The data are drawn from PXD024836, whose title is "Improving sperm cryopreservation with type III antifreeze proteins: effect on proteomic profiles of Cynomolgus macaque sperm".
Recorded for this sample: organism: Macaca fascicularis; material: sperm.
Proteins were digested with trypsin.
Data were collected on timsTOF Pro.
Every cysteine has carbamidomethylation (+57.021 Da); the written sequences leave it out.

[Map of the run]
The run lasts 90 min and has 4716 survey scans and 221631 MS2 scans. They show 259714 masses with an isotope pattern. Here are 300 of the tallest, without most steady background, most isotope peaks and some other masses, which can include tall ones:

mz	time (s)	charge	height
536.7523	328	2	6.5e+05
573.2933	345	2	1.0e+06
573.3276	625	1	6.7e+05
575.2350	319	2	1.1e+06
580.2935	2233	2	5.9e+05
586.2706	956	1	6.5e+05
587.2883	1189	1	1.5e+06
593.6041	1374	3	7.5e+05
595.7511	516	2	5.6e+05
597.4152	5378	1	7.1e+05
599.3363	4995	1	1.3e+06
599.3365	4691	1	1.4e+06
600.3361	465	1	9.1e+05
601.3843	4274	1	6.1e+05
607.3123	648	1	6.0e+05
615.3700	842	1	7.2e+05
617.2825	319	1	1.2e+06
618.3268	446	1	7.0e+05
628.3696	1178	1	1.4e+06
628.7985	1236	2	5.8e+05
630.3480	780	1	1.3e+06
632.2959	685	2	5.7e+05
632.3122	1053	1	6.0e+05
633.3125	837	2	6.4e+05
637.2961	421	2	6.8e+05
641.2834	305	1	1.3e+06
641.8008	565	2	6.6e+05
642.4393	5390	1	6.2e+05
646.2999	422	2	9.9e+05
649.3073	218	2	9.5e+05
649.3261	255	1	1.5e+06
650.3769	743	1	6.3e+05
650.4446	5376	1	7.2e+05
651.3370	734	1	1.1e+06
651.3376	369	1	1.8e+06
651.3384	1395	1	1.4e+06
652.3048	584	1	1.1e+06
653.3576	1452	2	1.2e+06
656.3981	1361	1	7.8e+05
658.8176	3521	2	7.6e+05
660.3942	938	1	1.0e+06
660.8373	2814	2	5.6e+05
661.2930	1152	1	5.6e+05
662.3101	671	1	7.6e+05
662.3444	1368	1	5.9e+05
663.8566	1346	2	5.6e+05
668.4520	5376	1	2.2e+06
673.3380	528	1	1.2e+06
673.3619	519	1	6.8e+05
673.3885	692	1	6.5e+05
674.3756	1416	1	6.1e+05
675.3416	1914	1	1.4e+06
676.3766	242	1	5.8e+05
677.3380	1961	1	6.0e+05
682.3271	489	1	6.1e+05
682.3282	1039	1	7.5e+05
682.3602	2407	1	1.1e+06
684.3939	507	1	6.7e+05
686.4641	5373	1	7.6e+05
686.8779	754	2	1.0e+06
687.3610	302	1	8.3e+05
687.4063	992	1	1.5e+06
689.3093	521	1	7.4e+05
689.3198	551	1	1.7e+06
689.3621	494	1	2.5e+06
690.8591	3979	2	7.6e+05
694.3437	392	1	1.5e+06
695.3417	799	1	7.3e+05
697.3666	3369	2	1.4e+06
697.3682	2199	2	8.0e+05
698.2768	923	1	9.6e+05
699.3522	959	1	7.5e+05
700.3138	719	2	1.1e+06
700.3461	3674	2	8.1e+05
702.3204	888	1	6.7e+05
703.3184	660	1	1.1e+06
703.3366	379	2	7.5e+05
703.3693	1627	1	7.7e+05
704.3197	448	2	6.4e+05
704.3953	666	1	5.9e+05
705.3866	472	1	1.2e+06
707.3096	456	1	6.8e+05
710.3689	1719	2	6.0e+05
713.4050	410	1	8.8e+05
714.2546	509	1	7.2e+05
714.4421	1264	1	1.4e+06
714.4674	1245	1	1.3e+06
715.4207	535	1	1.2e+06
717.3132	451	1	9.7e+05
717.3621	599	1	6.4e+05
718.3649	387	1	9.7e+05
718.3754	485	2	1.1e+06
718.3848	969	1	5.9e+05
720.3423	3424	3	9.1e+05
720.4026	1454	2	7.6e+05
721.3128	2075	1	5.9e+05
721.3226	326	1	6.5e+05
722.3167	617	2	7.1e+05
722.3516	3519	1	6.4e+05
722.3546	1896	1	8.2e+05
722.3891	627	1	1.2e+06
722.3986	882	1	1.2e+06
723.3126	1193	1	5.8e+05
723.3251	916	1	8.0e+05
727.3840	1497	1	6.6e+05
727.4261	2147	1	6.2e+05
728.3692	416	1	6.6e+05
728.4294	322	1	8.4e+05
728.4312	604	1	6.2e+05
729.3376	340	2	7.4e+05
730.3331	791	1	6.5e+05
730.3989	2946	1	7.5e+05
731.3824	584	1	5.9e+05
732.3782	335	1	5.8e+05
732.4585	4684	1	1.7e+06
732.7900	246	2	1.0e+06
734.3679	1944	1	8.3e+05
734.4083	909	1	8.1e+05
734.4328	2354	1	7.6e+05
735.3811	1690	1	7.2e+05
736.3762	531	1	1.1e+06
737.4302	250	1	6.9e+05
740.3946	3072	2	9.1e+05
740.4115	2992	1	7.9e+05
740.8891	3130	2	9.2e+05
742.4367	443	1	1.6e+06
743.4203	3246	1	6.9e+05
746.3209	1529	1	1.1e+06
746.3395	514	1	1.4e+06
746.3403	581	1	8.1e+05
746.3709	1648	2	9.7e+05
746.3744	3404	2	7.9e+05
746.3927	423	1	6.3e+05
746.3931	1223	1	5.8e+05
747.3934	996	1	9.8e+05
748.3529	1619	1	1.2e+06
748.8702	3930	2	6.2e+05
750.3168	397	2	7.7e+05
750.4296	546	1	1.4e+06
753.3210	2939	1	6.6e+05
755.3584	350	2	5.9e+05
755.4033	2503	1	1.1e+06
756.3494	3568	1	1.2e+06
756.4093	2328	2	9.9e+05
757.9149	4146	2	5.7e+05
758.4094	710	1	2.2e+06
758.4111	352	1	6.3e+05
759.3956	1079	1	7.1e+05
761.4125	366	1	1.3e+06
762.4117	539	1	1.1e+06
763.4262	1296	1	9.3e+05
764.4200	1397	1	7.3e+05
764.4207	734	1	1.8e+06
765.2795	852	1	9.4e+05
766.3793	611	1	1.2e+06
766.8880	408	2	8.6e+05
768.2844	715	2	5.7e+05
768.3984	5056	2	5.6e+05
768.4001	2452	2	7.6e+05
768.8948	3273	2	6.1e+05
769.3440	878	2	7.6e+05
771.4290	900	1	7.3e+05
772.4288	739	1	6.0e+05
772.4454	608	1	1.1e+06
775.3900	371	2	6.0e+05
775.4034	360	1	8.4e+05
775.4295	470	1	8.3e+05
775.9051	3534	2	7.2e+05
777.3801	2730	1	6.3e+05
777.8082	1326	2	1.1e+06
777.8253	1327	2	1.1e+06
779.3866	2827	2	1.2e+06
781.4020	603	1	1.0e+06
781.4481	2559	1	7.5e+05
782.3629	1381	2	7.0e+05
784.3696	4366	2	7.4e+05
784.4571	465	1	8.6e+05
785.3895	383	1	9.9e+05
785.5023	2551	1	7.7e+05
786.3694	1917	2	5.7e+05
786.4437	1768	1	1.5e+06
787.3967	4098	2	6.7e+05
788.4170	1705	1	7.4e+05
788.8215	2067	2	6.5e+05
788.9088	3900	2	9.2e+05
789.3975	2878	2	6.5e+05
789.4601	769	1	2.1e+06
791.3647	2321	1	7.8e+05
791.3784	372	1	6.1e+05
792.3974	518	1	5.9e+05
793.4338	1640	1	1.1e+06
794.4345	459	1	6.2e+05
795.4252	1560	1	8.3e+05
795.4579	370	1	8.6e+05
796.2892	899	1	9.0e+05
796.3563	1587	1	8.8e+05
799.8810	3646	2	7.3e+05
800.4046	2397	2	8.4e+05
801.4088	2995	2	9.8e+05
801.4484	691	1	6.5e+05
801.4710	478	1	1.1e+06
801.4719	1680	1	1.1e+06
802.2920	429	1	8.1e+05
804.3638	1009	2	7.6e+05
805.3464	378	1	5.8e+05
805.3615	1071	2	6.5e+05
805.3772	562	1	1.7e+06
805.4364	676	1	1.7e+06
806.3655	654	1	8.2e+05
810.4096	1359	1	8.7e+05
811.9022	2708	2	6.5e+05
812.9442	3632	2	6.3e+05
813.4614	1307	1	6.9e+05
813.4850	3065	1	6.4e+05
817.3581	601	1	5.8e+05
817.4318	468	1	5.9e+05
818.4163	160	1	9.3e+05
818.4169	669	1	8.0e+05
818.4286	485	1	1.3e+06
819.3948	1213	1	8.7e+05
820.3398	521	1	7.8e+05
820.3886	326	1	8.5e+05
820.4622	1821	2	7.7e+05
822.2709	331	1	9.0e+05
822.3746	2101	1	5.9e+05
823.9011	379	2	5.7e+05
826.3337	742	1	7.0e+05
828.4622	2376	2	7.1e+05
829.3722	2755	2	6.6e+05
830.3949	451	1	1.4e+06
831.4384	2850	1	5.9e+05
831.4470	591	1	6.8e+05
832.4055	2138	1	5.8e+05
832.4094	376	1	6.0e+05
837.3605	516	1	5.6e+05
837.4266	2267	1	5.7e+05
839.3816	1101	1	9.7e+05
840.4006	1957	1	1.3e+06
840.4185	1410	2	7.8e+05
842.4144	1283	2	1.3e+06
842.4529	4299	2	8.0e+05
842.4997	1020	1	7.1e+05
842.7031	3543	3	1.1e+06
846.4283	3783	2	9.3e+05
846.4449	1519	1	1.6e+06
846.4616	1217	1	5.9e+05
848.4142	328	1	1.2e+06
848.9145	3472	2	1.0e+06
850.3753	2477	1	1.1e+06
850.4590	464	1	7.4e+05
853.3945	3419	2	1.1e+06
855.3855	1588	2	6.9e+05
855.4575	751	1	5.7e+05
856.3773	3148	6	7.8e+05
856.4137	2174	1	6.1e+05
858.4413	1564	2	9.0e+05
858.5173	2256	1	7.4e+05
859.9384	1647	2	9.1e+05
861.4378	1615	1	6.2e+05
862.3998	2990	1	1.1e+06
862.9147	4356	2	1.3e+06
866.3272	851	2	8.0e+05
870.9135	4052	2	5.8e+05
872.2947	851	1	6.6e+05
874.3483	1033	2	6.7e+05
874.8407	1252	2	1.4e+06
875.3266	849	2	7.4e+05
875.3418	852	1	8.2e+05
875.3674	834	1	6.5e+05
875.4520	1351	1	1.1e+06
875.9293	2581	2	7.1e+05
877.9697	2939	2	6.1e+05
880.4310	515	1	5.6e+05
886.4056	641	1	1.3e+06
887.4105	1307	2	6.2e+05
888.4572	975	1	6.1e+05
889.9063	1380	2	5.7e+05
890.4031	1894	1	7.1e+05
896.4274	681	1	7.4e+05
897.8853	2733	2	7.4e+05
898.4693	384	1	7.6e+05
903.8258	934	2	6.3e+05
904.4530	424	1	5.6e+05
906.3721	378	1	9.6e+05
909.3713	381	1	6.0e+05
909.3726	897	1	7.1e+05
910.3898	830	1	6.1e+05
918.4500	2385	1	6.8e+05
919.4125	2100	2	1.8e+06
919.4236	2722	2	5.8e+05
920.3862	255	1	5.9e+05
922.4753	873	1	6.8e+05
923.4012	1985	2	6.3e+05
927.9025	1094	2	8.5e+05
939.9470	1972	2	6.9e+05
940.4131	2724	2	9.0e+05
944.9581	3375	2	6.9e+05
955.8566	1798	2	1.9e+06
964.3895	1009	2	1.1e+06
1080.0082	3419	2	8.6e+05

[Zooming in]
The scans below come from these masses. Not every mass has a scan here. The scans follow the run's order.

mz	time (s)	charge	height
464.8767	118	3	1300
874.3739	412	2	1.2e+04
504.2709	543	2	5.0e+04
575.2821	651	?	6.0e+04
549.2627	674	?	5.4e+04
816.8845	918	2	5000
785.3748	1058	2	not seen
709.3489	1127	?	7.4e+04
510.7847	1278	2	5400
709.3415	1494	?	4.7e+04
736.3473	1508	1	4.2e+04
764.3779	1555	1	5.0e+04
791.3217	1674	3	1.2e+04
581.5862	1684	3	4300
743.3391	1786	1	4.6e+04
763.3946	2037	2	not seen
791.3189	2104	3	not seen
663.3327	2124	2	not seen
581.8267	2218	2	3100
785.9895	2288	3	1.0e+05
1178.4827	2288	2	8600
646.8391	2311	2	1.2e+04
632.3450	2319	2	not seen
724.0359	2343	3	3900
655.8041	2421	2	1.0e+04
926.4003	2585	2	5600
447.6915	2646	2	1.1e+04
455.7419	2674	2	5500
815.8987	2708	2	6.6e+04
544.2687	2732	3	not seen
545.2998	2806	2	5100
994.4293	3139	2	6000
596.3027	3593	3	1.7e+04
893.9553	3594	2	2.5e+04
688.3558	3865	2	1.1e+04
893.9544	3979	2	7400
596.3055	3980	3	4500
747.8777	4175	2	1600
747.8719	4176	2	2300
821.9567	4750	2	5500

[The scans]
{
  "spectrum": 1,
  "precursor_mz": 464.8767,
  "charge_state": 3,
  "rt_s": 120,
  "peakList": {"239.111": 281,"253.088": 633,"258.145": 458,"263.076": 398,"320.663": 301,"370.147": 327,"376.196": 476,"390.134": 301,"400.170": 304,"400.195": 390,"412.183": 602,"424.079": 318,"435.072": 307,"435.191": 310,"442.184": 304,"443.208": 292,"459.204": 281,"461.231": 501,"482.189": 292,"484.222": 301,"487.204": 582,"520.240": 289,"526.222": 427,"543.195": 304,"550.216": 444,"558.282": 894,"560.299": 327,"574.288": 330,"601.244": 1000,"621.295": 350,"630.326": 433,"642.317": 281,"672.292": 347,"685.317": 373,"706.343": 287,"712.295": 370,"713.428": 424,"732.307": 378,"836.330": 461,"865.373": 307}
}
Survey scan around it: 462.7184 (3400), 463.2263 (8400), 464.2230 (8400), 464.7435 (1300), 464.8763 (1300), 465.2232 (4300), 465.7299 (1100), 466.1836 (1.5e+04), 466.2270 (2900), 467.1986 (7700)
Best candidate: DHPHNYAPANEK
Assignment confidence: moderate, 75%
Runners-up: something else, very low, 25%
Fragment matches: 461.231 = y4, 558.282 = y5, 487.204 = b4, 601.244 = b5, 258.145 = y2-H2O, 459.204 = precursor-NH3^3, 412.183 = int. PANE

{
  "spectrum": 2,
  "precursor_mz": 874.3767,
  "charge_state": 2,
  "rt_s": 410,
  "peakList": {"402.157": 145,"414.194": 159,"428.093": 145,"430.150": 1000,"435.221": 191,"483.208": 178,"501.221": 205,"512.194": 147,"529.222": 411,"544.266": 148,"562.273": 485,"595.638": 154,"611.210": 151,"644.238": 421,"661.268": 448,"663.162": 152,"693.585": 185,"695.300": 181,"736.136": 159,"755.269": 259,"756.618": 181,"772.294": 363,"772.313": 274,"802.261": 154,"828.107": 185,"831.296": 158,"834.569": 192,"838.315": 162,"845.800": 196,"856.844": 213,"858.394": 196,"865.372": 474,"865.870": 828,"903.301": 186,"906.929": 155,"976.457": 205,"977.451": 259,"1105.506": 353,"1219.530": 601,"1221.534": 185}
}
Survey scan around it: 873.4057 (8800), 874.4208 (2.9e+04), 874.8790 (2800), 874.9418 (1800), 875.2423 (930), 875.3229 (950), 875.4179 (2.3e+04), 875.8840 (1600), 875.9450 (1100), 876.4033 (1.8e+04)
Best candidate: ADDQVDQTPSEQTEGK
Assignment confidence: high, 90%
Fragment matches: 562.273 = y5, 976.457 = y9, 1219.530 = y11, 430.150 = b4, 529.222 = b5, 644.238 = b6, 772.313 = b7, 544.266 = y5-H2O, 858.394 = y8-NH3, 512.194 = b5-NH3, 755.269 = b7-NH3, 402.157 = a4, 865.372 = precursor-H2O^2, 865.870 = precursor-NH3^2, 414.194 = int. QTPS

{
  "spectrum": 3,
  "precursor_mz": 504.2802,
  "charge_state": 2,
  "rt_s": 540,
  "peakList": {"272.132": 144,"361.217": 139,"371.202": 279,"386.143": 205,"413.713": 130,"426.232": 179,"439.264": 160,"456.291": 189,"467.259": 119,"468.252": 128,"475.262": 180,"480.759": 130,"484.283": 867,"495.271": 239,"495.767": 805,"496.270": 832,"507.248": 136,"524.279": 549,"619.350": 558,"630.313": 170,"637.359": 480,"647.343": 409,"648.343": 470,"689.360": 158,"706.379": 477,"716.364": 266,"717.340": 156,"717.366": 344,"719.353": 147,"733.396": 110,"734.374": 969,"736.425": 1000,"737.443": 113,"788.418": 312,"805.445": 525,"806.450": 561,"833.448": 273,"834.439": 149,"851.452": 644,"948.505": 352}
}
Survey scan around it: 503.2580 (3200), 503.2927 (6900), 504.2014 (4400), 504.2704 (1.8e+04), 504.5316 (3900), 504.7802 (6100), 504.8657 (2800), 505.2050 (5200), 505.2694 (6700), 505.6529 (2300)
Best candidate: RDVIYSVR
Assignment confidence: very high, 99%
Fragment matches: 361.217 = y3, 524.279 = y4, 637.359 = y5, 736.425 = y6, 851.452 = y7, 426.232 = y7^2, 272.132 = b2, 371.202 = b3, 484.283 = b4, 647.343 = b5, 734.374 = b6, 833.448 = b7, 507.248 = y4-NH3, 619.350 = y5-H2O, 834.439 = y7-NH3, 467.259 = b4-NH3, 630.313 = b5-NH3, 716.364 = b6-H2O, 717.340 = b6-NH3, 456.291 = a4, 706.379 = a6, 805.445 = a7, 495.271 = precursor-H2O^2, 495.767 = precursor-NH3^2, 496.270 = precursor-NH3^2+i

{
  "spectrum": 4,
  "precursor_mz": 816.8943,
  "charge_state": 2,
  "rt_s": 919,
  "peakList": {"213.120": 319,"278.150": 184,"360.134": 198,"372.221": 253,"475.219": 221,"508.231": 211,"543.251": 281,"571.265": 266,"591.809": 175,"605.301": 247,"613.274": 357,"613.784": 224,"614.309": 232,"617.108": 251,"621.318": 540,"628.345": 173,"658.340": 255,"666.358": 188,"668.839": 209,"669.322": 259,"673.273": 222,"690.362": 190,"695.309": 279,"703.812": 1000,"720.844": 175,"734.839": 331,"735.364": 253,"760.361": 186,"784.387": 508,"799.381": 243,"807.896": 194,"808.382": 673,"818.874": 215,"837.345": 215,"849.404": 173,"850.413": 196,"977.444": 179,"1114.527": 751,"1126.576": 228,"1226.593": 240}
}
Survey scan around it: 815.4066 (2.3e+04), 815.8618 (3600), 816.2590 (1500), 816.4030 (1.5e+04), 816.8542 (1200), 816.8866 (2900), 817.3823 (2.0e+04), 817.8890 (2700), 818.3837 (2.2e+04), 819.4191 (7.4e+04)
Best candidate: LLYEHQNNLTEMK
Assignment confidence: very high, 99%
Fragment matches: 278.150 = y2, 508.231 = y4, 621.318 = y5, 735.364 = y6, 849.404 = y7, 977.444 = y8, 1114.527 = y9, 703.812 = y11^2, 760.361 = y12^2, 784.387 = b6, 1226.593 = b10, 613.274 = y10-H2O^2, 613.784 = y10-NH3^2, 695.309 = y11-NH3^2, 372.221 = b3-H2O, 605.301 = b10-NH3^2, 669.322 = b11-H2O^2, 734.839 = b12-H2O^2, 807.896 = precursor-H2O^2, 808.382 = precursor-NH3^2, 475.219 = int. LTEM, 543.251 = int. LYEH

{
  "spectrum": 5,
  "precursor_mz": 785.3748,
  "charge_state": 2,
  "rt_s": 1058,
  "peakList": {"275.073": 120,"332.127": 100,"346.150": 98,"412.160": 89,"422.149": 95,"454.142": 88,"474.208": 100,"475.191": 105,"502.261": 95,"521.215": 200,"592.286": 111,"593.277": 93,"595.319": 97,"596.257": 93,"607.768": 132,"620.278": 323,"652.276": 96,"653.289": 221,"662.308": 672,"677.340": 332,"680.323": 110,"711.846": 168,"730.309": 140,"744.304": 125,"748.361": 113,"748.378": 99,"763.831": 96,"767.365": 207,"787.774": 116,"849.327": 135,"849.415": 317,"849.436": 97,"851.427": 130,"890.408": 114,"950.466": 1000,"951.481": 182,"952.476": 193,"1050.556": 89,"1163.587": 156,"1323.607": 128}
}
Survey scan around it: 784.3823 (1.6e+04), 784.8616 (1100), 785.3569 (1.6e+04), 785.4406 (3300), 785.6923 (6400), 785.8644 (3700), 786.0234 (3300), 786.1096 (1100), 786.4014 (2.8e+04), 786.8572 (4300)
Best candidate: FVCGGVTTASDVQTK
Assignment confidence: very high, 99%
Fragment matches: 677.340 = y6, 748.378 = y7, 849.436 = y8, 950.466 = y9, 1163.587 = y12, 1323.607 = y13, 662.308 = y13^2, 711.846 = y14^2, 521.215 = b5, 620.278 = b6, 592.286 = a6

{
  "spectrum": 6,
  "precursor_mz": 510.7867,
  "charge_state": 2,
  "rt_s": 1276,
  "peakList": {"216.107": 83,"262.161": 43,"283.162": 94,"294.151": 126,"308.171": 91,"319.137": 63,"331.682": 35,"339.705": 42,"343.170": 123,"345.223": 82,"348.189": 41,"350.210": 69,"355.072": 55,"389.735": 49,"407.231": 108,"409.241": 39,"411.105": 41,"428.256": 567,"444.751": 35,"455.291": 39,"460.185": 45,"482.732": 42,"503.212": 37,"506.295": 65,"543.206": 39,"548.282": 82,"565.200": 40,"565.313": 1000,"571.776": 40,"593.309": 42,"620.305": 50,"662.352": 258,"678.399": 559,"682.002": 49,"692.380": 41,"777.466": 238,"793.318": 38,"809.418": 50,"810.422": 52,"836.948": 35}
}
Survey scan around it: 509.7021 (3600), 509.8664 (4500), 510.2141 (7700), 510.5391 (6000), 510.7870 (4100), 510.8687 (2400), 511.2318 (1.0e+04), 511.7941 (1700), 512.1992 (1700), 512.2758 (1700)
Best candidate: GWVLHGVPR
Assignment confidence: very high, 99%
Fragment matches: 428.256 = y4, 565.313 = y5, 283.162 = y5^2, 678.399 = y6, 339.705 = y6^2, 777.466 = y7, 343.170 = b3, 593.309 = b5, 548.282 = y5-NH3, 216.107 = a2, 294.151 = int. HGV, 308.171 = int. LHG

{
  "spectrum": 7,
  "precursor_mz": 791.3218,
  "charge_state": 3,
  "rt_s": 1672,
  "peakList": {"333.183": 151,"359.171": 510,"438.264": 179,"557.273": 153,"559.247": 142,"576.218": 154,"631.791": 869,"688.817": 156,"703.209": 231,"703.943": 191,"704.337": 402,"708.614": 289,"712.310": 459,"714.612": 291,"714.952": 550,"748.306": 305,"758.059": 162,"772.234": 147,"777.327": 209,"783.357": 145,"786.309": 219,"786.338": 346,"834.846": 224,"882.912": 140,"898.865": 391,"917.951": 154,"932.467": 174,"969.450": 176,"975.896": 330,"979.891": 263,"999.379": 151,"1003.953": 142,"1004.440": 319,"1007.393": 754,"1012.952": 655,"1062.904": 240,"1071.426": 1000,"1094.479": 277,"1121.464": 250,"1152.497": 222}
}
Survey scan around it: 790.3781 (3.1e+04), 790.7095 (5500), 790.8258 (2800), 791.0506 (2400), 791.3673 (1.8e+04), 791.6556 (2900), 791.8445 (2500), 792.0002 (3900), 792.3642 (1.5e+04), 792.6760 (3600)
Best candidate: MVQGCENMCPSM[Oxidation]NLFSHGTR
Assignment confidence: high, 90%
Fragment matches: 333.183 = y3, 557.273 = y5, 704.337 = y6, 631.791 = y11^2, 777.327 = y13^2, 898.865 = y15^2, 1007.393 = y17^2, 1071.426 = y18^2, 714.612 = y18^3, 359.171 = b3, 576.218 = b5, 1062.904 = y18-NH3^2, 559.247 = int. PSM[Oxidation]NL, 714.952 = y18^3+i

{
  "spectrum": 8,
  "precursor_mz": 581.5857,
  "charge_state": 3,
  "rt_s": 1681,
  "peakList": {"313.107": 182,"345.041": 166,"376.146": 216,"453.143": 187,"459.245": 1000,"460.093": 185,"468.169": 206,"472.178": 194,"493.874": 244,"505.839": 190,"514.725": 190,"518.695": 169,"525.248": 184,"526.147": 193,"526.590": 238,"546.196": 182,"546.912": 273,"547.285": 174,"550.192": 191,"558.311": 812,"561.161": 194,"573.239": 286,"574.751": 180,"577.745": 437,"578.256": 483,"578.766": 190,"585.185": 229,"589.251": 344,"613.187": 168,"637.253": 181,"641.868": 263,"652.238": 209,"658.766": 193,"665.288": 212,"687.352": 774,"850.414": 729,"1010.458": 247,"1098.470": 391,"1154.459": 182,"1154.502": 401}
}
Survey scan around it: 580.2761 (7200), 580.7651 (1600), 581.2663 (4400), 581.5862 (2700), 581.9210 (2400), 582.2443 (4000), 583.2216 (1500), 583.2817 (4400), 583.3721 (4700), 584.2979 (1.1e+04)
Best candidate: LDM[Oxidation]NVGSCYEVHFR
Assignment confidence: high, 90%
Fragment matches: 459.245 = y3, 558.311 = y4, 687.352 = y5, 850.414 = y6, 1010.458 = y7, 1154.502 = y9, 577.745 = y9^2, 376.146 = b3, 589.251 = b5, 472.178 = b4-H2O, 453.143 = int. CYE

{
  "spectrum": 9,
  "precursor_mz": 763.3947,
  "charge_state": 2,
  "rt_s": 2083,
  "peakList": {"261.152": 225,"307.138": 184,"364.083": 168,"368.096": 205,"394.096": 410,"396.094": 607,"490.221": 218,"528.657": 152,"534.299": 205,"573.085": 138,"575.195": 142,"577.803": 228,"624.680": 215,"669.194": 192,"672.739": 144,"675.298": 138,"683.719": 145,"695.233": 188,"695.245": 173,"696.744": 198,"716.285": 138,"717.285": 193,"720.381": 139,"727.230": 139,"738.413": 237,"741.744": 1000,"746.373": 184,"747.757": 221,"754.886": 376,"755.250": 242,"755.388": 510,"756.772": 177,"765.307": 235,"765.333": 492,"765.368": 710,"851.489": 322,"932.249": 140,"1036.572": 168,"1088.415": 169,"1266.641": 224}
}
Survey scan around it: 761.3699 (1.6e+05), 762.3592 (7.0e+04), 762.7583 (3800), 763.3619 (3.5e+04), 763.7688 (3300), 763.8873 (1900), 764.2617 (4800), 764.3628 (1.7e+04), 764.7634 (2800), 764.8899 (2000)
Best candidate: EIERPILGQNDNK
Assignment confidence: low, 60%
Runners-up: something else, low, 40%
Fragment matches: 261.152 = y2, 490.221 = y4, 675.298 = y6, 738.413 = b6, 851.489 = b7, 1036.572 = b9, 1266.641 = y11-NH3, 754.886 = precursor-NH3^2, 755.388 = precursor-NH3^2+i

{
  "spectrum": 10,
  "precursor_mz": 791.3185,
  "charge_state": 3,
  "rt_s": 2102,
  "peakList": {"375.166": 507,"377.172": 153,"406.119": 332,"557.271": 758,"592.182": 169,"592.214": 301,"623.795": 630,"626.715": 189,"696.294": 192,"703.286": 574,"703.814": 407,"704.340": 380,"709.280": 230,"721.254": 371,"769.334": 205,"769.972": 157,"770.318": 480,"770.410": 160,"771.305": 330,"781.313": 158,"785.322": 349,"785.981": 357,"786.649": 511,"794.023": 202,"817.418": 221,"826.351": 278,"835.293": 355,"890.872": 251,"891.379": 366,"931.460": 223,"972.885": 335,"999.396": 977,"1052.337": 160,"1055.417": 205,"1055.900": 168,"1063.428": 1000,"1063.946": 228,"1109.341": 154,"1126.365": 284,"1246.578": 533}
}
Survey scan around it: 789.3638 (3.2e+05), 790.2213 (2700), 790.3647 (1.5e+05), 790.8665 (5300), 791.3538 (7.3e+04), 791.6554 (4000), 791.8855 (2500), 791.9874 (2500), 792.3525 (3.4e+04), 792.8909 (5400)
Best candidate: M[Oxidation]VQGCENMCPSMNLFSHGTR
Assignment confidence: very high, 99%
Fragment matches: 557.271 = y5, 704.340 = y6, 817.418 = y7, 931.460 = y8, 1246.578 = y11, 623.795 = y11^2, 703.814 = y12^2, 769.334 = y13^2, 826.351 = y14^2, 890.872 = y15^2, 999.396 = y17^2, 1063.428 = y18^2, 375.166 = b3, 592.214 = b5, 721.254 = b6, 835.293 = b7, 1126.365 = b9, 1109.341 = b9-NH3, 785.322 = precursor-H2O^3, 406.119 = int. NMC, 891.379 = y15^2+i

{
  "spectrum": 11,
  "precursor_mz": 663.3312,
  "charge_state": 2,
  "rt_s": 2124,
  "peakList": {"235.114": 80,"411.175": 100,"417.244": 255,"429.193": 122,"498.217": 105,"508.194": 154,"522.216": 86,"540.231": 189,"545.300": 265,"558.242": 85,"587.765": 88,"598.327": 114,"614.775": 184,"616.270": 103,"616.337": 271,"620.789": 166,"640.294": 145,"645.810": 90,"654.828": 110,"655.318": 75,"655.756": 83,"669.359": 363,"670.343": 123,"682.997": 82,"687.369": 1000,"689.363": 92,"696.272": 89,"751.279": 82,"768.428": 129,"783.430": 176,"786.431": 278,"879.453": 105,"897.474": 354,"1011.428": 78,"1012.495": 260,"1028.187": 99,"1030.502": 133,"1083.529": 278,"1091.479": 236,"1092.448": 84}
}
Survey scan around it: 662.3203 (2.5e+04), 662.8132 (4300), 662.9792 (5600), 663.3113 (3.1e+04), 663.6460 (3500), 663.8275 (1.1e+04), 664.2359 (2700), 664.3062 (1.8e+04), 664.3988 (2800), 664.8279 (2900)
Best candidate: LEADE[Dehydrated]VAAQLER
Assignment confidence: high, 85%
Runners-up: something else, very low, 15%
Fragment matches: 417.244 = y3, 545.300 = y4, 616.337 = y5, 687.369 = y6, 786.431 = y7, 897.474 = y8, 1012.495 = y9, 1083.529 = y10, 429.193 = b4, 540.231 = b5, 598.327 = y5-H2O, 669.359 = y6-H2O, 670.343 = y6-NH3, 768.428 = y7-H2O, 879.453 = y8-H2O, 522.216 = b5-H2O, 654.828 = precursor-NH3^2

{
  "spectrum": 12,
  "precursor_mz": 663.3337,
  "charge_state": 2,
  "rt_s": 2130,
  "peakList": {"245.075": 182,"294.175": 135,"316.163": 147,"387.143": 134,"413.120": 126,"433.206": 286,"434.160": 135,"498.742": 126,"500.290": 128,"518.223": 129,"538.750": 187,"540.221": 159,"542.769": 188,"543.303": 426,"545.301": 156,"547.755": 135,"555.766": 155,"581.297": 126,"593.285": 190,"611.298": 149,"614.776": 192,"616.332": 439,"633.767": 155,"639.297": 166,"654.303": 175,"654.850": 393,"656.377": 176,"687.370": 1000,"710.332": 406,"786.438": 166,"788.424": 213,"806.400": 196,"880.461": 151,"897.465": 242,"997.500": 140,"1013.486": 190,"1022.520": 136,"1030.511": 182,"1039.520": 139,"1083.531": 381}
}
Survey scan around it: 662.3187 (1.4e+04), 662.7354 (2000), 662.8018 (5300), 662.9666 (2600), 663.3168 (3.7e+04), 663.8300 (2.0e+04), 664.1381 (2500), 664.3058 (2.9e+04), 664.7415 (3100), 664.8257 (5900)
The same precursor as scan 11 and at about the same time. Shared peaks include scan 11's b5, y4, y5, y6, y7, y8 and y10.
Best candidate: LEADE[Dehydrated]VAAQLER
Assignment confidence: moderate, 75%
Runners-up: LEAD[Dehydrated]EVAAQLER, very low, 5%; something else, very low, 20%
The doubt is over which residue is modified.
Fragment matches for the first candidate: 545.301 = y4, 616.332 = y5, 687.370 = y6, 786.438 = y7, 897.465 = y8, 1083.531 = y10, 540.221 = b5, 639.297 = b6, 710.332 = b7, 1022.520 = b10, 880.461 = y8-NH3, 611.298 = a6

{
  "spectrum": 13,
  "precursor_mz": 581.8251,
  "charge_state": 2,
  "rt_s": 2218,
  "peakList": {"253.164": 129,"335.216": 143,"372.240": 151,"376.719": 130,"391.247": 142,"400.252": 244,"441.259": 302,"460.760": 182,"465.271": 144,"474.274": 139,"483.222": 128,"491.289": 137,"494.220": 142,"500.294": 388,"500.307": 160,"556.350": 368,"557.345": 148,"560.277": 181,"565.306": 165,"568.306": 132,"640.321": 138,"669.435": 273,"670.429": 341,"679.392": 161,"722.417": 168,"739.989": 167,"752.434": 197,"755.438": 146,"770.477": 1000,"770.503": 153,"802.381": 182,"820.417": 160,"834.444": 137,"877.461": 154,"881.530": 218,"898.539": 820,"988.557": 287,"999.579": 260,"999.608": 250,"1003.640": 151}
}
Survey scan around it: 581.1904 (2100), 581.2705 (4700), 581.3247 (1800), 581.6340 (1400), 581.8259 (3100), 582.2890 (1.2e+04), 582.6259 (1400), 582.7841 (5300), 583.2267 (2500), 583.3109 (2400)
Best candidate: YTQTLRPGVK
Assignment confidence: very high, 99%
Fragment matches: 400.252 = y4, 556.350 = y5, 669.435 = y6, 335.216 = y6^2, 770.477 = y7, 898.539 = y8, 999.579 = y9, 500.294 = y9^2, 494.220 = b4, 441.259 = y8-NH3^2, 491.289 = y9-H2O^2

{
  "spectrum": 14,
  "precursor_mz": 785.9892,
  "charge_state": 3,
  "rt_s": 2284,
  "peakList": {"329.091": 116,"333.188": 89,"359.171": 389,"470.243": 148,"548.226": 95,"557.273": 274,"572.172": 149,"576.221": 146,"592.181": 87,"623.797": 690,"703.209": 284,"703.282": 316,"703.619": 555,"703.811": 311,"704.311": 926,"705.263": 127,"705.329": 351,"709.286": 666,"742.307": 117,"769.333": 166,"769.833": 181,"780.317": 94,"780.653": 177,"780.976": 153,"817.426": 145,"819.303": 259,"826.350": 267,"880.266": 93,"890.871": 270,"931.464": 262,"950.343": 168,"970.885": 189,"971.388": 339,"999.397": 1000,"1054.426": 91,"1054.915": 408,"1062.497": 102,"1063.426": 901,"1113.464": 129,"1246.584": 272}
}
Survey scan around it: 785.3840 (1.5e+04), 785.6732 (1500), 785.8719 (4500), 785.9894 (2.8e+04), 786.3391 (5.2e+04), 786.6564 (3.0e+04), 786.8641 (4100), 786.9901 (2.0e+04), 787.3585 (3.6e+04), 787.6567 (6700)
Compared with scan 10, this peptide measures about 15.99 Da lighter. Shared peaks include that scan's y11, y11^2, y12^2, y13^2, y14^2, y15^2, y17^2 and y18^2. Shifted by that mass: that scan's b3 to 359.171, b5 to 576.221, b6 to 705.263, b7 to 819.303.
Best candidate: MVQGCENMCPSMNLFSHGTR
Assignment confidence: very high, 99%
Fragment matches: 333.188 = y3, 470.243 = y4, 557.273 = y5, 817.426 = y7, 931.464 = y8, 1062.497 = y9, 1246.584 = y11, 623.797 = y11^2, 703.811 = y12^2, 769.333 = y13^2, 826.350 = y14^2, 890.871 = y15^2, 970.885 = y16^2, 999.397 = y17^2, 1063.426 = y18^2, 709.286 = y18^3, 742.307 = y19^3, 359.171 = b3, 576.221 = b5, 705.263 = b6, 819.303 = b7, 950.343 = b8, 1054.426 = y18-H2O^2, 1054.915 = y18-NH3^2, 548.226 = a5, 780.317 = precursor-NH3^3, 769.833 = y13^2+i, 780.653 = precursor-NH3^3+i, 971.388 = y16^2+i

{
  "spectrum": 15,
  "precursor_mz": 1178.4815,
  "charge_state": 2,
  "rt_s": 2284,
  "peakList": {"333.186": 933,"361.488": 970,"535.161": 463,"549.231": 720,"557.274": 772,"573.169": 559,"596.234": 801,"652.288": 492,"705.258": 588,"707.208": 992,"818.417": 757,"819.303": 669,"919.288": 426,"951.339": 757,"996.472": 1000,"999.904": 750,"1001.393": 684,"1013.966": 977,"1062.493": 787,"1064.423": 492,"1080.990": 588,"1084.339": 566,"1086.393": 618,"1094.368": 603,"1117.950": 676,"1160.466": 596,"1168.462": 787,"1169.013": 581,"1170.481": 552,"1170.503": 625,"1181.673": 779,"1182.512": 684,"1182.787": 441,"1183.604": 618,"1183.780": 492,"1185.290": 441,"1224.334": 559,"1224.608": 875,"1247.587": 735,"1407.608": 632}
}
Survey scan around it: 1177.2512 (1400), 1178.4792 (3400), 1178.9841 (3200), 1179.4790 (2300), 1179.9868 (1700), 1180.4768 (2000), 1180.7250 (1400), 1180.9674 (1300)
Best candidate: MVQGCENMCPSMNLFSHGTR
Assignment confidence: low, 40%
Runners-up: something else, low, 60%
Fragment matches: 333.186 = y3, 557.274 = y5, 705.258 = b6, 819.303 = b7

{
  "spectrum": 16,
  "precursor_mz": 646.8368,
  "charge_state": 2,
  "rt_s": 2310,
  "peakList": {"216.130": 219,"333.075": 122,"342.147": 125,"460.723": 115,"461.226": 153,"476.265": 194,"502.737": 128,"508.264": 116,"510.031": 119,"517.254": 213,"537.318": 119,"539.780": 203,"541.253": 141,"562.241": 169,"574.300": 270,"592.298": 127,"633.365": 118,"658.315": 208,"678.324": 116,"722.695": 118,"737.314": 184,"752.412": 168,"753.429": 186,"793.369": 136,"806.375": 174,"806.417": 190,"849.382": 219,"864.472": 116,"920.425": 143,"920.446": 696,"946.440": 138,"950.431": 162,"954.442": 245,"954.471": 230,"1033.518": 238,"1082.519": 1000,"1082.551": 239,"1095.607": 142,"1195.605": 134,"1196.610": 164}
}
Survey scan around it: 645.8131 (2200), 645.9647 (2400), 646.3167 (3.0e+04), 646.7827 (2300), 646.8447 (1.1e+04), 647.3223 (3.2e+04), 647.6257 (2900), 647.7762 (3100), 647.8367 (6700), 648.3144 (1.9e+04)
Best candidate: PLGASDYLELSK
Assignment confidence: very high, 99%
Fragment matches: 476.265 = y4, 752.412 = y6, 954.471 = y8, 1082.519 = y10, 1195.605 = y11, 541.253 = b6, 946.440 = b9, 216.130 = y2-H2O, 1196.610 = y11+i

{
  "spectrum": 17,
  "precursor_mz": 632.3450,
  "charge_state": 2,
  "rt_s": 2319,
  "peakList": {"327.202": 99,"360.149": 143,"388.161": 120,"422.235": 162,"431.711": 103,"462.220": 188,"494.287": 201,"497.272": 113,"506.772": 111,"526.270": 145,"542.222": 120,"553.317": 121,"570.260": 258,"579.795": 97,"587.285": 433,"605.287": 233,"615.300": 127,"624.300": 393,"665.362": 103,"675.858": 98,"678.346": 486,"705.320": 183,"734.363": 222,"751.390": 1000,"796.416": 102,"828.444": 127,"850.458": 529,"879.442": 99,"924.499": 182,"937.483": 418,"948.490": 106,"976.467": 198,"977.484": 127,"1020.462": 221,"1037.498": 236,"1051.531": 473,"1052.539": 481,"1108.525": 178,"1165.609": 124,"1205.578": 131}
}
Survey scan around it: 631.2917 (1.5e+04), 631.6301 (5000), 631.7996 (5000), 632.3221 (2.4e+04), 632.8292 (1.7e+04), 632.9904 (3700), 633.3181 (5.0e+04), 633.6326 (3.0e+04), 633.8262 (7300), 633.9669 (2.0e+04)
Best candidate: VLNSVQEFISK
Assignment confidence: high, 90%
Fragment matches: 494.287 = y4, 751.390 = y6, 850.458 = y7, 937.483 = y8, 1051.531 = y9, 526.270 = y9^2, 327.202 = b3, 734.363 = y6-NH3, 1052.539 = y9+i
Looks chimeric with: RAPFDLFENR, charge 2, m/z 632.82; its peaks: 587.285 = b5, 678.346 = y5, 1037.498 = y8, 1108.525 = y9

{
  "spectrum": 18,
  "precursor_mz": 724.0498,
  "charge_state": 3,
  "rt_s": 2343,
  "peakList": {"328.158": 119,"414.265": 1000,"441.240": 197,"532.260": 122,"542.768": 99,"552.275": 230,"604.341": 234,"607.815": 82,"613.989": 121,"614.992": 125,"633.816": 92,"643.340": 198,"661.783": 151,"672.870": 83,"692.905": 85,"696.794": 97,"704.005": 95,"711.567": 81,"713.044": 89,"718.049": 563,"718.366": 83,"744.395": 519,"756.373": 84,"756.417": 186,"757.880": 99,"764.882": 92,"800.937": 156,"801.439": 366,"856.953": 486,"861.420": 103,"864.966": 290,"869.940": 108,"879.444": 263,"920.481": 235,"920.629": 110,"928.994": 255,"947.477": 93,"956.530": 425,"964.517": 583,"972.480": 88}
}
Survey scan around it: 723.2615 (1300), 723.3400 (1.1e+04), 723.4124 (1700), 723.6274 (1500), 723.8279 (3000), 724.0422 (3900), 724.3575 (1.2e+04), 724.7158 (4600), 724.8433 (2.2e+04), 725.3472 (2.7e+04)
Best candidate: ELAQQIGSHHISLNIDPAVK
Assignment confidence: high, 90%
Fragment matches: 414.265 = y4, 756.417 = y7, 956.530 = y9, 744.395 = y14^2, 800.937 = y15^2, 864.966 = y16^2, 928.994 = y17^2, 964.517 = y18^2, 643.340 = y18^3, 607.815 = b11^2, 764.882 = b14^2, 920.481 = y17-NH3^2, 552.275 = b5-H2O, 756.373 = b14-NH3^2, 869.940 = b16-H2O^2, 718.049 = precursor-H2O^3, 328.158 = int. AQQ, 441.240 = int. LAQQ

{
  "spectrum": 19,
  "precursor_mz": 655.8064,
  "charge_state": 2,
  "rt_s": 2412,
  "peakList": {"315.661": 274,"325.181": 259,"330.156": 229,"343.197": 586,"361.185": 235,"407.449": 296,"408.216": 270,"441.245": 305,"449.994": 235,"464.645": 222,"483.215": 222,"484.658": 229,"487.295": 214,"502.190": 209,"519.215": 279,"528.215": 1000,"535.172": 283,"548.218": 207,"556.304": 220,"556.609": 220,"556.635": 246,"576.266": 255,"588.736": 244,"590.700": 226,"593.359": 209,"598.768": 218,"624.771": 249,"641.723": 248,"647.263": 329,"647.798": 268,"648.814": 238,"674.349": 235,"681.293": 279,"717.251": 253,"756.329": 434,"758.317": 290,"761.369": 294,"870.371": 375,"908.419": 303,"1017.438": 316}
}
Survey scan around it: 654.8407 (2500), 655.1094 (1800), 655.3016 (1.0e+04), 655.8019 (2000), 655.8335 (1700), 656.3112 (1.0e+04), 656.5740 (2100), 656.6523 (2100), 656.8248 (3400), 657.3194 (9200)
Best candidate: not identified

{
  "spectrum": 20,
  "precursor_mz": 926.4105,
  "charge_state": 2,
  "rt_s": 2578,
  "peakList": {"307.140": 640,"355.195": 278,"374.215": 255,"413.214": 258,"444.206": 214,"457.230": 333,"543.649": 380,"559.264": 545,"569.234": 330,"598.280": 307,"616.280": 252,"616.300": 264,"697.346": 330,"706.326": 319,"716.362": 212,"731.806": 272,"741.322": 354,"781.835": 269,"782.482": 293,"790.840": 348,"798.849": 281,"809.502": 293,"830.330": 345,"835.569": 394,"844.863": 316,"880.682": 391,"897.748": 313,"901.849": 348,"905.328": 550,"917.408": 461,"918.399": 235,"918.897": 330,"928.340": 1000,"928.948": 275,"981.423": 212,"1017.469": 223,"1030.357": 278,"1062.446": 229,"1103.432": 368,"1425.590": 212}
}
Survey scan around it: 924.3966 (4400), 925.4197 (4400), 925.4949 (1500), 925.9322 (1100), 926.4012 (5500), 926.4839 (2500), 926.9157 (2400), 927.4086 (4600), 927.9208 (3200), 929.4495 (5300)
Best candidate: SALTGEGVQDGMNWVCK
Assignment confidence: moderate, 70%
Runners-up: something else, very low, 30%
Fragment matches: 307.140 = y2, 706.326 = y5, 569.234 = y9^2, 790.840 = y14^2, 559.264 = b6, 616.300 = b7, 731.806 = y13-NH3^2, 781.835 = y14-H2O^2, 355.195 = b4-H2O, 598.280 = b7-H2O, 697.346 = b8-H2O, 917.408 = precursor-H2O^2

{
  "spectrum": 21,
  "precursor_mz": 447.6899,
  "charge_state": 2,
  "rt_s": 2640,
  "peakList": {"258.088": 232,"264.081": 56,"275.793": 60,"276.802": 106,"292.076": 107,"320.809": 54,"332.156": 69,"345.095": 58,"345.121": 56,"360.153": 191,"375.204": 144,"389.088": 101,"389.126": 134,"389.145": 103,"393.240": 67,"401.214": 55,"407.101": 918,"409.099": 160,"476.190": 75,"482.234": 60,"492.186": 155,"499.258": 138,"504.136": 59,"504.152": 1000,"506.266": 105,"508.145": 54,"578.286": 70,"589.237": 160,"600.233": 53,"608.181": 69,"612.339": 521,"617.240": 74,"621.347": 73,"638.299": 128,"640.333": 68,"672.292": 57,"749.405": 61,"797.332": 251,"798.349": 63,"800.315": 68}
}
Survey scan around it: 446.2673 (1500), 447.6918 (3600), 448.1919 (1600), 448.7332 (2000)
Best candidate: PCMDIMK
Assignment confidence: high, 95%
Fragment matches: 506.266 = y4, 797.332 = y6, 258.088 = b2, 389.126 = b3, 504.152 = b4, 617.240 = b5, 360.153 = int. MDI, 407.101 = int. CMD

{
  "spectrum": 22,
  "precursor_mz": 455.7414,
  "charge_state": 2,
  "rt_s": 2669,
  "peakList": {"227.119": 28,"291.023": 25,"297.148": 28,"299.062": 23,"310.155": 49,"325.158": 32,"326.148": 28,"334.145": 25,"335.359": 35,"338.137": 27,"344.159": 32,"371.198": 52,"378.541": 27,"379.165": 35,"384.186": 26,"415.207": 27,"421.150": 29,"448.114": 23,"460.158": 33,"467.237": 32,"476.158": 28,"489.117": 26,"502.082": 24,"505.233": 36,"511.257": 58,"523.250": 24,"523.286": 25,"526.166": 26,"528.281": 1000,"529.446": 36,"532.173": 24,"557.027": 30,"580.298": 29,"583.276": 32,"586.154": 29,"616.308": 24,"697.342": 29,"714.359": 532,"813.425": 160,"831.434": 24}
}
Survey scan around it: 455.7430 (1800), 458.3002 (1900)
Best candidate: PVWPAQGR
Assignment confidence: very low, 35%
Runners-up: something else, moderate, 65%
Fragment matches: 528.281 = y5, 714.359 = y6, 813.425 = y7, 511.257 = y5-NH3, 697.342 = y6-NH3

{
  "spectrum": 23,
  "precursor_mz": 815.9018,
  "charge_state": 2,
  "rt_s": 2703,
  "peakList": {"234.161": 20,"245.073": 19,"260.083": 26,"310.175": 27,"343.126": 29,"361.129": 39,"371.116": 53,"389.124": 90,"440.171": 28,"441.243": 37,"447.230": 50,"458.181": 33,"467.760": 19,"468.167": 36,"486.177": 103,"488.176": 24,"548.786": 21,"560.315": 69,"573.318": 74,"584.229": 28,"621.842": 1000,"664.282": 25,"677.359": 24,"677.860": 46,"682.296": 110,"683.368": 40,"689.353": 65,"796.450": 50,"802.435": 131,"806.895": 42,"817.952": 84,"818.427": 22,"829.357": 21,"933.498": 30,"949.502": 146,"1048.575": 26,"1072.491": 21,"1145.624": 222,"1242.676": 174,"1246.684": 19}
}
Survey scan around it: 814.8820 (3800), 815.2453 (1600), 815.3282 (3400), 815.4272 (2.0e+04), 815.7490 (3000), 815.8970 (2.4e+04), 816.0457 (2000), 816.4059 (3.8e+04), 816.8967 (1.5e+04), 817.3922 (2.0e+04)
Best candidate: GSDEPPVFLEIHYK
Assignment confidence: very high, 99%
Fragment matches: 310.175 = y2, 447.230 = y3, 560.315 = y4, 689.353 = y5, 802.435 = y6, 949.502 = y7, 1048.575 = y8, 1145.624 = y9, 573.318 = y9^2, 1242.676 = y10, 621.842 = y10^2, 260.083 = b3, 389.124 = b4, 486.177 = b5, 682.296 = b7, 829.357 = b8, 677.359 = y11-H2O^2, 371.116 = b4-H2O, 468.167 = b5-H2O, 664.282 = b7-H2O, 361.129 = a4, 458.181 = a5, 806.895 = precursor-H2O^2, 245.073 = int. DE, 441.243 = int. PPVF, 683.368 = int. PPVFLE

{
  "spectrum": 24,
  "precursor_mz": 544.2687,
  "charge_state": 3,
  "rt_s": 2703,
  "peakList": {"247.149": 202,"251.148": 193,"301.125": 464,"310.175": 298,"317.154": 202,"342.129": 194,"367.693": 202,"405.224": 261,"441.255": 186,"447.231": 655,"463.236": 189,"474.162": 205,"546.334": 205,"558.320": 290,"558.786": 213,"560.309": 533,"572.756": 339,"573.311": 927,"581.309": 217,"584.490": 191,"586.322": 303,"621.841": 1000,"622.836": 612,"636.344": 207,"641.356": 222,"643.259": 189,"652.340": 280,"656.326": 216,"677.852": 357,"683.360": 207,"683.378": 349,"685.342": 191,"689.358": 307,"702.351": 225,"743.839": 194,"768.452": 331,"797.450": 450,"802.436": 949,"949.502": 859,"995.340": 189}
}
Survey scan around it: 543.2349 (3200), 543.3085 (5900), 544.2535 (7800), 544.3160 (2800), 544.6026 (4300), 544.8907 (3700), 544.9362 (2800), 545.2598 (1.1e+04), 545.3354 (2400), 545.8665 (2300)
The same neutral mass as scan 23, in a different charge state and at about the same time. Recurring here: scan 23's y2, y3, y4, y5, y6, y7, y9^2 and y10^2.
Best candidate: GSDEPPVFLEIHYK
Assignment confidence: very high, 99%
Fragment matches: 310.175 = y2, 447.231 = y3, 560.309 = y4, 689.358 = y5, 802.436 = y6, 949.502 = y7, 573.311 = y9^2, 621.841 = y10^2, 677.852 = y11-NH3^2, 251.148 = int. IH, 301.125 = int. HY

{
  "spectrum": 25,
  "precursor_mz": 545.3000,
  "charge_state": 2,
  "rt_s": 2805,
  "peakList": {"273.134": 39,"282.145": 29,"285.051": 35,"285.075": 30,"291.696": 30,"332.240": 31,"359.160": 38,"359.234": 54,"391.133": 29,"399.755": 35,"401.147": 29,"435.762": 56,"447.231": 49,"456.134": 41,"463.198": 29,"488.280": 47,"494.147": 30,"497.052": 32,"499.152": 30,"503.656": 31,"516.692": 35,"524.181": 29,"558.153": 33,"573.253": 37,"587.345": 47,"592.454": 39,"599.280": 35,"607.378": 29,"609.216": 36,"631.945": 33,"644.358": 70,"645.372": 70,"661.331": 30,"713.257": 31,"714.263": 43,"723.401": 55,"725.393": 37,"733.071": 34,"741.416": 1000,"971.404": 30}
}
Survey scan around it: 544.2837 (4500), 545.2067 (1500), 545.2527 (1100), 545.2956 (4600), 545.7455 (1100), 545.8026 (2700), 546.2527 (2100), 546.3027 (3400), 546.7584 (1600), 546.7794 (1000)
Best candidate: GYKPGVEAIR
Assignment confidence: very low, 35%
Runners-up: something else, moderate, 65%
Fragment matches: 359.234 = y3, 488.280 = y4, 587.345 = y5, 741.416 = y7, 723.401 = y7-H2O

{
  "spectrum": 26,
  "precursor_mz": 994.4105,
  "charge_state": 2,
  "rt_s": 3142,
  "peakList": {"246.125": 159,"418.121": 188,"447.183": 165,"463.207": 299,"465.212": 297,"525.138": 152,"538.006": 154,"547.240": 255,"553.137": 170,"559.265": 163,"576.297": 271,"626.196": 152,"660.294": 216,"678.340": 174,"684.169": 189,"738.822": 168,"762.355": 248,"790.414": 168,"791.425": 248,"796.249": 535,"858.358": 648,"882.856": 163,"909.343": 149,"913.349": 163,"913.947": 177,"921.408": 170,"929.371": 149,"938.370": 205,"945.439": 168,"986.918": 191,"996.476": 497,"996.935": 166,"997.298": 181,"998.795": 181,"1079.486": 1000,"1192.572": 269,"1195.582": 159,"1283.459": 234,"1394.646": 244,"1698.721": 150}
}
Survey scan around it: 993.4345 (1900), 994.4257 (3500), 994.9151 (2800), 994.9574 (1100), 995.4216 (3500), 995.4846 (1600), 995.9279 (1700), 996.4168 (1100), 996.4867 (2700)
Best candidate: ICCCAMLECLTLSDNK
Assignment confidence: high, 90%
Fragment matches: 463.207 = y4, 576.297 = y5, 790.414 = y7, 1079.486 = y9, 1192.572 = y10, 1394.646 = y12, 796.249 = b6, 909.343 = b7, 559.265 = y5-NH3, 246.125 = a2

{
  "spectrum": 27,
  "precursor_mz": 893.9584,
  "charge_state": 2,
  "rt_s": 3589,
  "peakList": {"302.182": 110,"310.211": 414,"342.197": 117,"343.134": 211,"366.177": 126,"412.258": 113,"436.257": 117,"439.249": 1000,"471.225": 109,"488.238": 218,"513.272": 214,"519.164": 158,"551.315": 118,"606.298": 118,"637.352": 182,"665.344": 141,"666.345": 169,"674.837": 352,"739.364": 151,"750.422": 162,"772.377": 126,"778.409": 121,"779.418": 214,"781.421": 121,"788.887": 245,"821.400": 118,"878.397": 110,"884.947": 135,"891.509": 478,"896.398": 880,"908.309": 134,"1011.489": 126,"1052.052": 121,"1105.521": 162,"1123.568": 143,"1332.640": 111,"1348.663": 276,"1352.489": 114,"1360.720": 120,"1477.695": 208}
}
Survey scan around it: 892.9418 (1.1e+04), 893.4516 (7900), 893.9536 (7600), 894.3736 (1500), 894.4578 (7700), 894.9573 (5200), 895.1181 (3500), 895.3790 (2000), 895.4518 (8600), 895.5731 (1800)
Best candidate: PIVEPEILPDGDHDLK
Assignment confidence: high, 85%
Runners-up: something else, very low, 15%
Fragment matches: 896.398 = y8, 1348.663 = y12, 674.837 = y12^2, 1477.695 = y13, 739.364 = y13^2, 788.887 = y14^2, 310.211 = b3, 439.249 = b4, 665.344 = b6, 891.509 = b8, 878.397 = y8-H2O, 1105.521 = y10-NH3, 637.352 = a6, 884.947 = precursor-H2O^2, 342.197 = int. IVE

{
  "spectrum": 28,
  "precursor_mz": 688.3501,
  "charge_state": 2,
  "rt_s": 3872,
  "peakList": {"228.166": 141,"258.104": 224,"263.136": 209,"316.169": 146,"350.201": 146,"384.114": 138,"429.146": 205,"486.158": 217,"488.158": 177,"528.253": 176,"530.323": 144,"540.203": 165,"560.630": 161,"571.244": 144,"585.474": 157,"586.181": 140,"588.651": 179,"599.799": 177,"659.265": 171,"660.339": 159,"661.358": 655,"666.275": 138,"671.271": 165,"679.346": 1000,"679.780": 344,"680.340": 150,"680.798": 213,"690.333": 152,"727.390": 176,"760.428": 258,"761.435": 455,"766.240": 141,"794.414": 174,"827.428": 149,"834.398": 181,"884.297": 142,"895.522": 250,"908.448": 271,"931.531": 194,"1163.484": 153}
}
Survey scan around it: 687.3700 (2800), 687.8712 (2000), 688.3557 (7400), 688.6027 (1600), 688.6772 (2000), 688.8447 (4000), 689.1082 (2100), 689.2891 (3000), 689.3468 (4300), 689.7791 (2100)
Best candidate: QEMGGIVMELIR
Assignment confidence: high, 90%
Fragment matches: 530.323 = y4, 661.358 = y5, 760.428 = y6, 258.104 = b2, 429.146 = b4-NH3, 486.158 = b5-NH3, 679.346 = precursor-H2O^2

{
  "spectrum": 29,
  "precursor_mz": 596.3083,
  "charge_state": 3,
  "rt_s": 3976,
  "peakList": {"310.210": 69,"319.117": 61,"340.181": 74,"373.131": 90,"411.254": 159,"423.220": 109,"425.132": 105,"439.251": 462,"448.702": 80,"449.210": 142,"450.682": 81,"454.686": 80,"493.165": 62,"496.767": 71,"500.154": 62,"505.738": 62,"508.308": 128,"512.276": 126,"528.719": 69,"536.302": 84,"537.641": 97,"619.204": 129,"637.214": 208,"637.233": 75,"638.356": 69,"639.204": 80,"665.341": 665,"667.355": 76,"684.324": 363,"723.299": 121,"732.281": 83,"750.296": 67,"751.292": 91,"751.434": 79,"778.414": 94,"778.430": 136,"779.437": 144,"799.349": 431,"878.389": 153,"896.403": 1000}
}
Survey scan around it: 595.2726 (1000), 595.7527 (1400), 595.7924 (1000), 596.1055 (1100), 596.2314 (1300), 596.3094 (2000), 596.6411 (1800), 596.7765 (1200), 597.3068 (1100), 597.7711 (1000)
Same neutral mass as scan 27, at another charge, but 6 min later. Shared peaks include scan 27's b3, b4, b6 and y8.
Best candidate: PIVEPEILPDGDHDLK
Assignment confidence: very high, 99%
Fragment matches: 512.276 = y4, 684.324 = y6, 799.349 = y7, 896.403 = y8, 448.702 = y8^2, 310.210 = b3, 439.251 = b4, 536.302 = b5, 665.341 = b6, 778.430 = b7, 878.389 = y8-H2O, 411.254 = a4, 508.308 = a5, 340.181 = int. PEI, 637.214 = int. PDGDHD

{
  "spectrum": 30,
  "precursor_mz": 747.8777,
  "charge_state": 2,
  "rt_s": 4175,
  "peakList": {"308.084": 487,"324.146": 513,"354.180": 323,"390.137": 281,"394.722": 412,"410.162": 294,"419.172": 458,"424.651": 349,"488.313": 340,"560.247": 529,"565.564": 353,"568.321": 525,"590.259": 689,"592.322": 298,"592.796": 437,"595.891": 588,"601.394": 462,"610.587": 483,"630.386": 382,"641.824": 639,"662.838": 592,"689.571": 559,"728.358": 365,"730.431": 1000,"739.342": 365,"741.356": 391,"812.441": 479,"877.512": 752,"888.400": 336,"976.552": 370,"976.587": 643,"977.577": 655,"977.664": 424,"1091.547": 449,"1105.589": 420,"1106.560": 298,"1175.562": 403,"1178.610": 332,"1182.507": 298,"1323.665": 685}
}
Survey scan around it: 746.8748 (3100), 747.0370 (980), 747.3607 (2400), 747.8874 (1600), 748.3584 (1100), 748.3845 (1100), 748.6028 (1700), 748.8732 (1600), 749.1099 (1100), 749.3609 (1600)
Best candidate: TAGCEVFEILLSR
Assignment confidence: high, 90%
Fragment matches: 488.313 = y4, 601.394 = y5, 730.431 = y6, 877.512 = y7, 976.587 = y8, 390.137 = b4

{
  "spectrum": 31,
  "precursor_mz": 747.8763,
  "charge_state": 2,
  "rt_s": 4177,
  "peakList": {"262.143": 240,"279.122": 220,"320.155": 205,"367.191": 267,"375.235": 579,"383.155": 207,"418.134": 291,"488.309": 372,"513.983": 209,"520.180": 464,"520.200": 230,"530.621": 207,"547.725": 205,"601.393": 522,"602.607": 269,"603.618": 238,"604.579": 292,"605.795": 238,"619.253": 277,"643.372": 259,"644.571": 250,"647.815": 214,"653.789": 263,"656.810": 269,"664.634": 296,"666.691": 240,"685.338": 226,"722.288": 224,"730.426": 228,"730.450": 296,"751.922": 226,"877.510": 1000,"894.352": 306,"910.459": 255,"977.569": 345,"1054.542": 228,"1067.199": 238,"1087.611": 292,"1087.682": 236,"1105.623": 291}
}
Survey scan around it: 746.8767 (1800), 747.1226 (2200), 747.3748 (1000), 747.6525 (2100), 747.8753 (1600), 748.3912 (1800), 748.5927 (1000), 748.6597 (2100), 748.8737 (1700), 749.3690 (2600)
Best candidate: TAGCEVFEILLSR
Assignment confidence: high, 90%
Fragment matches: 375.235 = y3, 601.393 = y5, 730.450 = y6, 877.510 = y7, 1105.623 = y9, 894.352 = b8, 1087.611 = y9-H2O, 418.134 = int. AGCE

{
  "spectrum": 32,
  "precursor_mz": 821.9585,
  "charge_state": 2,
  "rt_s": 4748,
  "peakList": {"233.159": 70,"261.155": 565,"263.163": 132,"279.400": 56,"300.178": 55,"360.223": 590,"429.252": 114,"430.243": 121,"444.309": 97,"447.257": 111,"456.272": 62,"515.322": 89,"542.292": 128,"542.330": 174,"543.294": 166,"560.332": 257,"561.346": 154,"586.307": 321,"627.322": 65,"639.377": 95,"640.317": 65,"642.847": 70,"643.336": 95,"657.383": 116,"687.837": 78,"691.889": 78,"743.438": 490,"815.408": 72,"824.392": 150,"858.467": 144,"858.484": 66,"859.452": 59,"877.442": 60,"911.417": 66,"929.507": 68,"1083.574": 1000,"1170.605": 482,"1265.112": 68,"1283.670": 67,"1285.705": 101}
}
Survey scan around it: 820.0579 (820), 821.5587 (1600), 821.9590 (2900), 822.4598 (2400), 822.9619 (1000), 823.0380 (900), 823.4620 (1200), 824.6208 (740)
Best candidate: IFVLSPGADPMAALLK
Assignment confidence: high, 90%
Fragment matches: 444.309 = y4, 743.438 = y7, 858.467 = y8, 929.507 = y9, 1083.574 = y11, 542.292 = y11^2, 1170.605 = y12, 1283.670 = y13, 691.889 = y14^2, 261.155 = b2, 360.223 = b3, 560.332 = b5, 657.383 = b6, 542.330 = b5-H2O, 639.377 = b6-H2O, 233.159 = a2, 447.257 = int. FVLS

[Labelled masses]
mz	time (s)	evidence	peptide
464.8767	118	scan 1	DHPHNYAPANEK (uncertain)
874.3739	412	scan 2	ADDQVDQTPSEQTEGK
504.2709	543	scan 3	RDVIYSVR
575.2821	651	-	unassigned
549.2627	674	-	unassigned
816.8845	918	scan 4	LLYEHQNNLTEMK
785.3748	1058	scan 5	FVCGGVTTASDVQTK
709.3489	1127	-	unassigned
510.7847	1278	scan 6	GWVLHGVPR
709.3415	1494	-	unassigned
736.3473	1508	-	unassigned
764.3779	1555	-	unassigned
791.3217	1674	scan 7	MVQGCENMCPSM[Oxidation]NLFSHGTR
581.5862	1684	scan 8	LDM[Oxidation]NVGSCYEVHFR
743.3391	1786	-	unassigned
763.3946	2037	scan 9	EIERPILGQNDNK (uncertain)
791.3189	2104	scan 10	M[Oxidation]VQGCENMCPSMNLFSHGTR
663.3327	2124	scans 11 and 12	LEADE[Dehydrated]VAAQLER
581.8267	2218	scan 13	YTQTLRPGVK
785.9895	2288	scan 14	MVQGCENMCPSMNLFSHGTR
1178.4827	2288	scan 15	MVQGCENMCPSMNLFSHGTR (only a guess)
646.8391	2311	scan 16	PLGASDYLELSK
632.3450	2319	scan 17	VLNSVQEFISK
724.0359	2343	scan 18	ELAQQIGSHHISLNIDPAVK
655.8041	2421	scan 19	unassigned
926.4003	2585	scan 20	SALTGEGVQDGMNWVCK (uncertain)
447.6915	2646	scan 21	PCMDIMK
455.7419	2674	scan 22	PVWPAQGR (only a guess)
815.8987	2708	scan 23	GSDEPPVFLEIHYK
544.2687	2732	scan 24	GSDEPPVFLEIHYK
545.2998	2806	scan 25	GYKPGVEAIR (only a guess)
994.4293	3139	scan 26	ICCCAMLECLTLSDNK
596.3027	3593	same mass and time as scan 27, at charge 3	PIVEPEILPDGDHDLK
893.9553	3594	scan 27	PIVEPEILPDGDHDLK
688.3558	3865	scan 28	QEMGGIVMELIR
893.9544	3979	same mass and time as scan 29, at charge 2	PIVEPEILPDGDHDLK
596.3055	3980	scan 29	PIVEPEILPDGDHDLK
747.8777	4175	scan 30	TAGCEVFEILLSR
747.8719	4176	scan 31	TAGCEVFEILLSR
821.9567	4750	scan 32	IFVLSPGADPMAALLK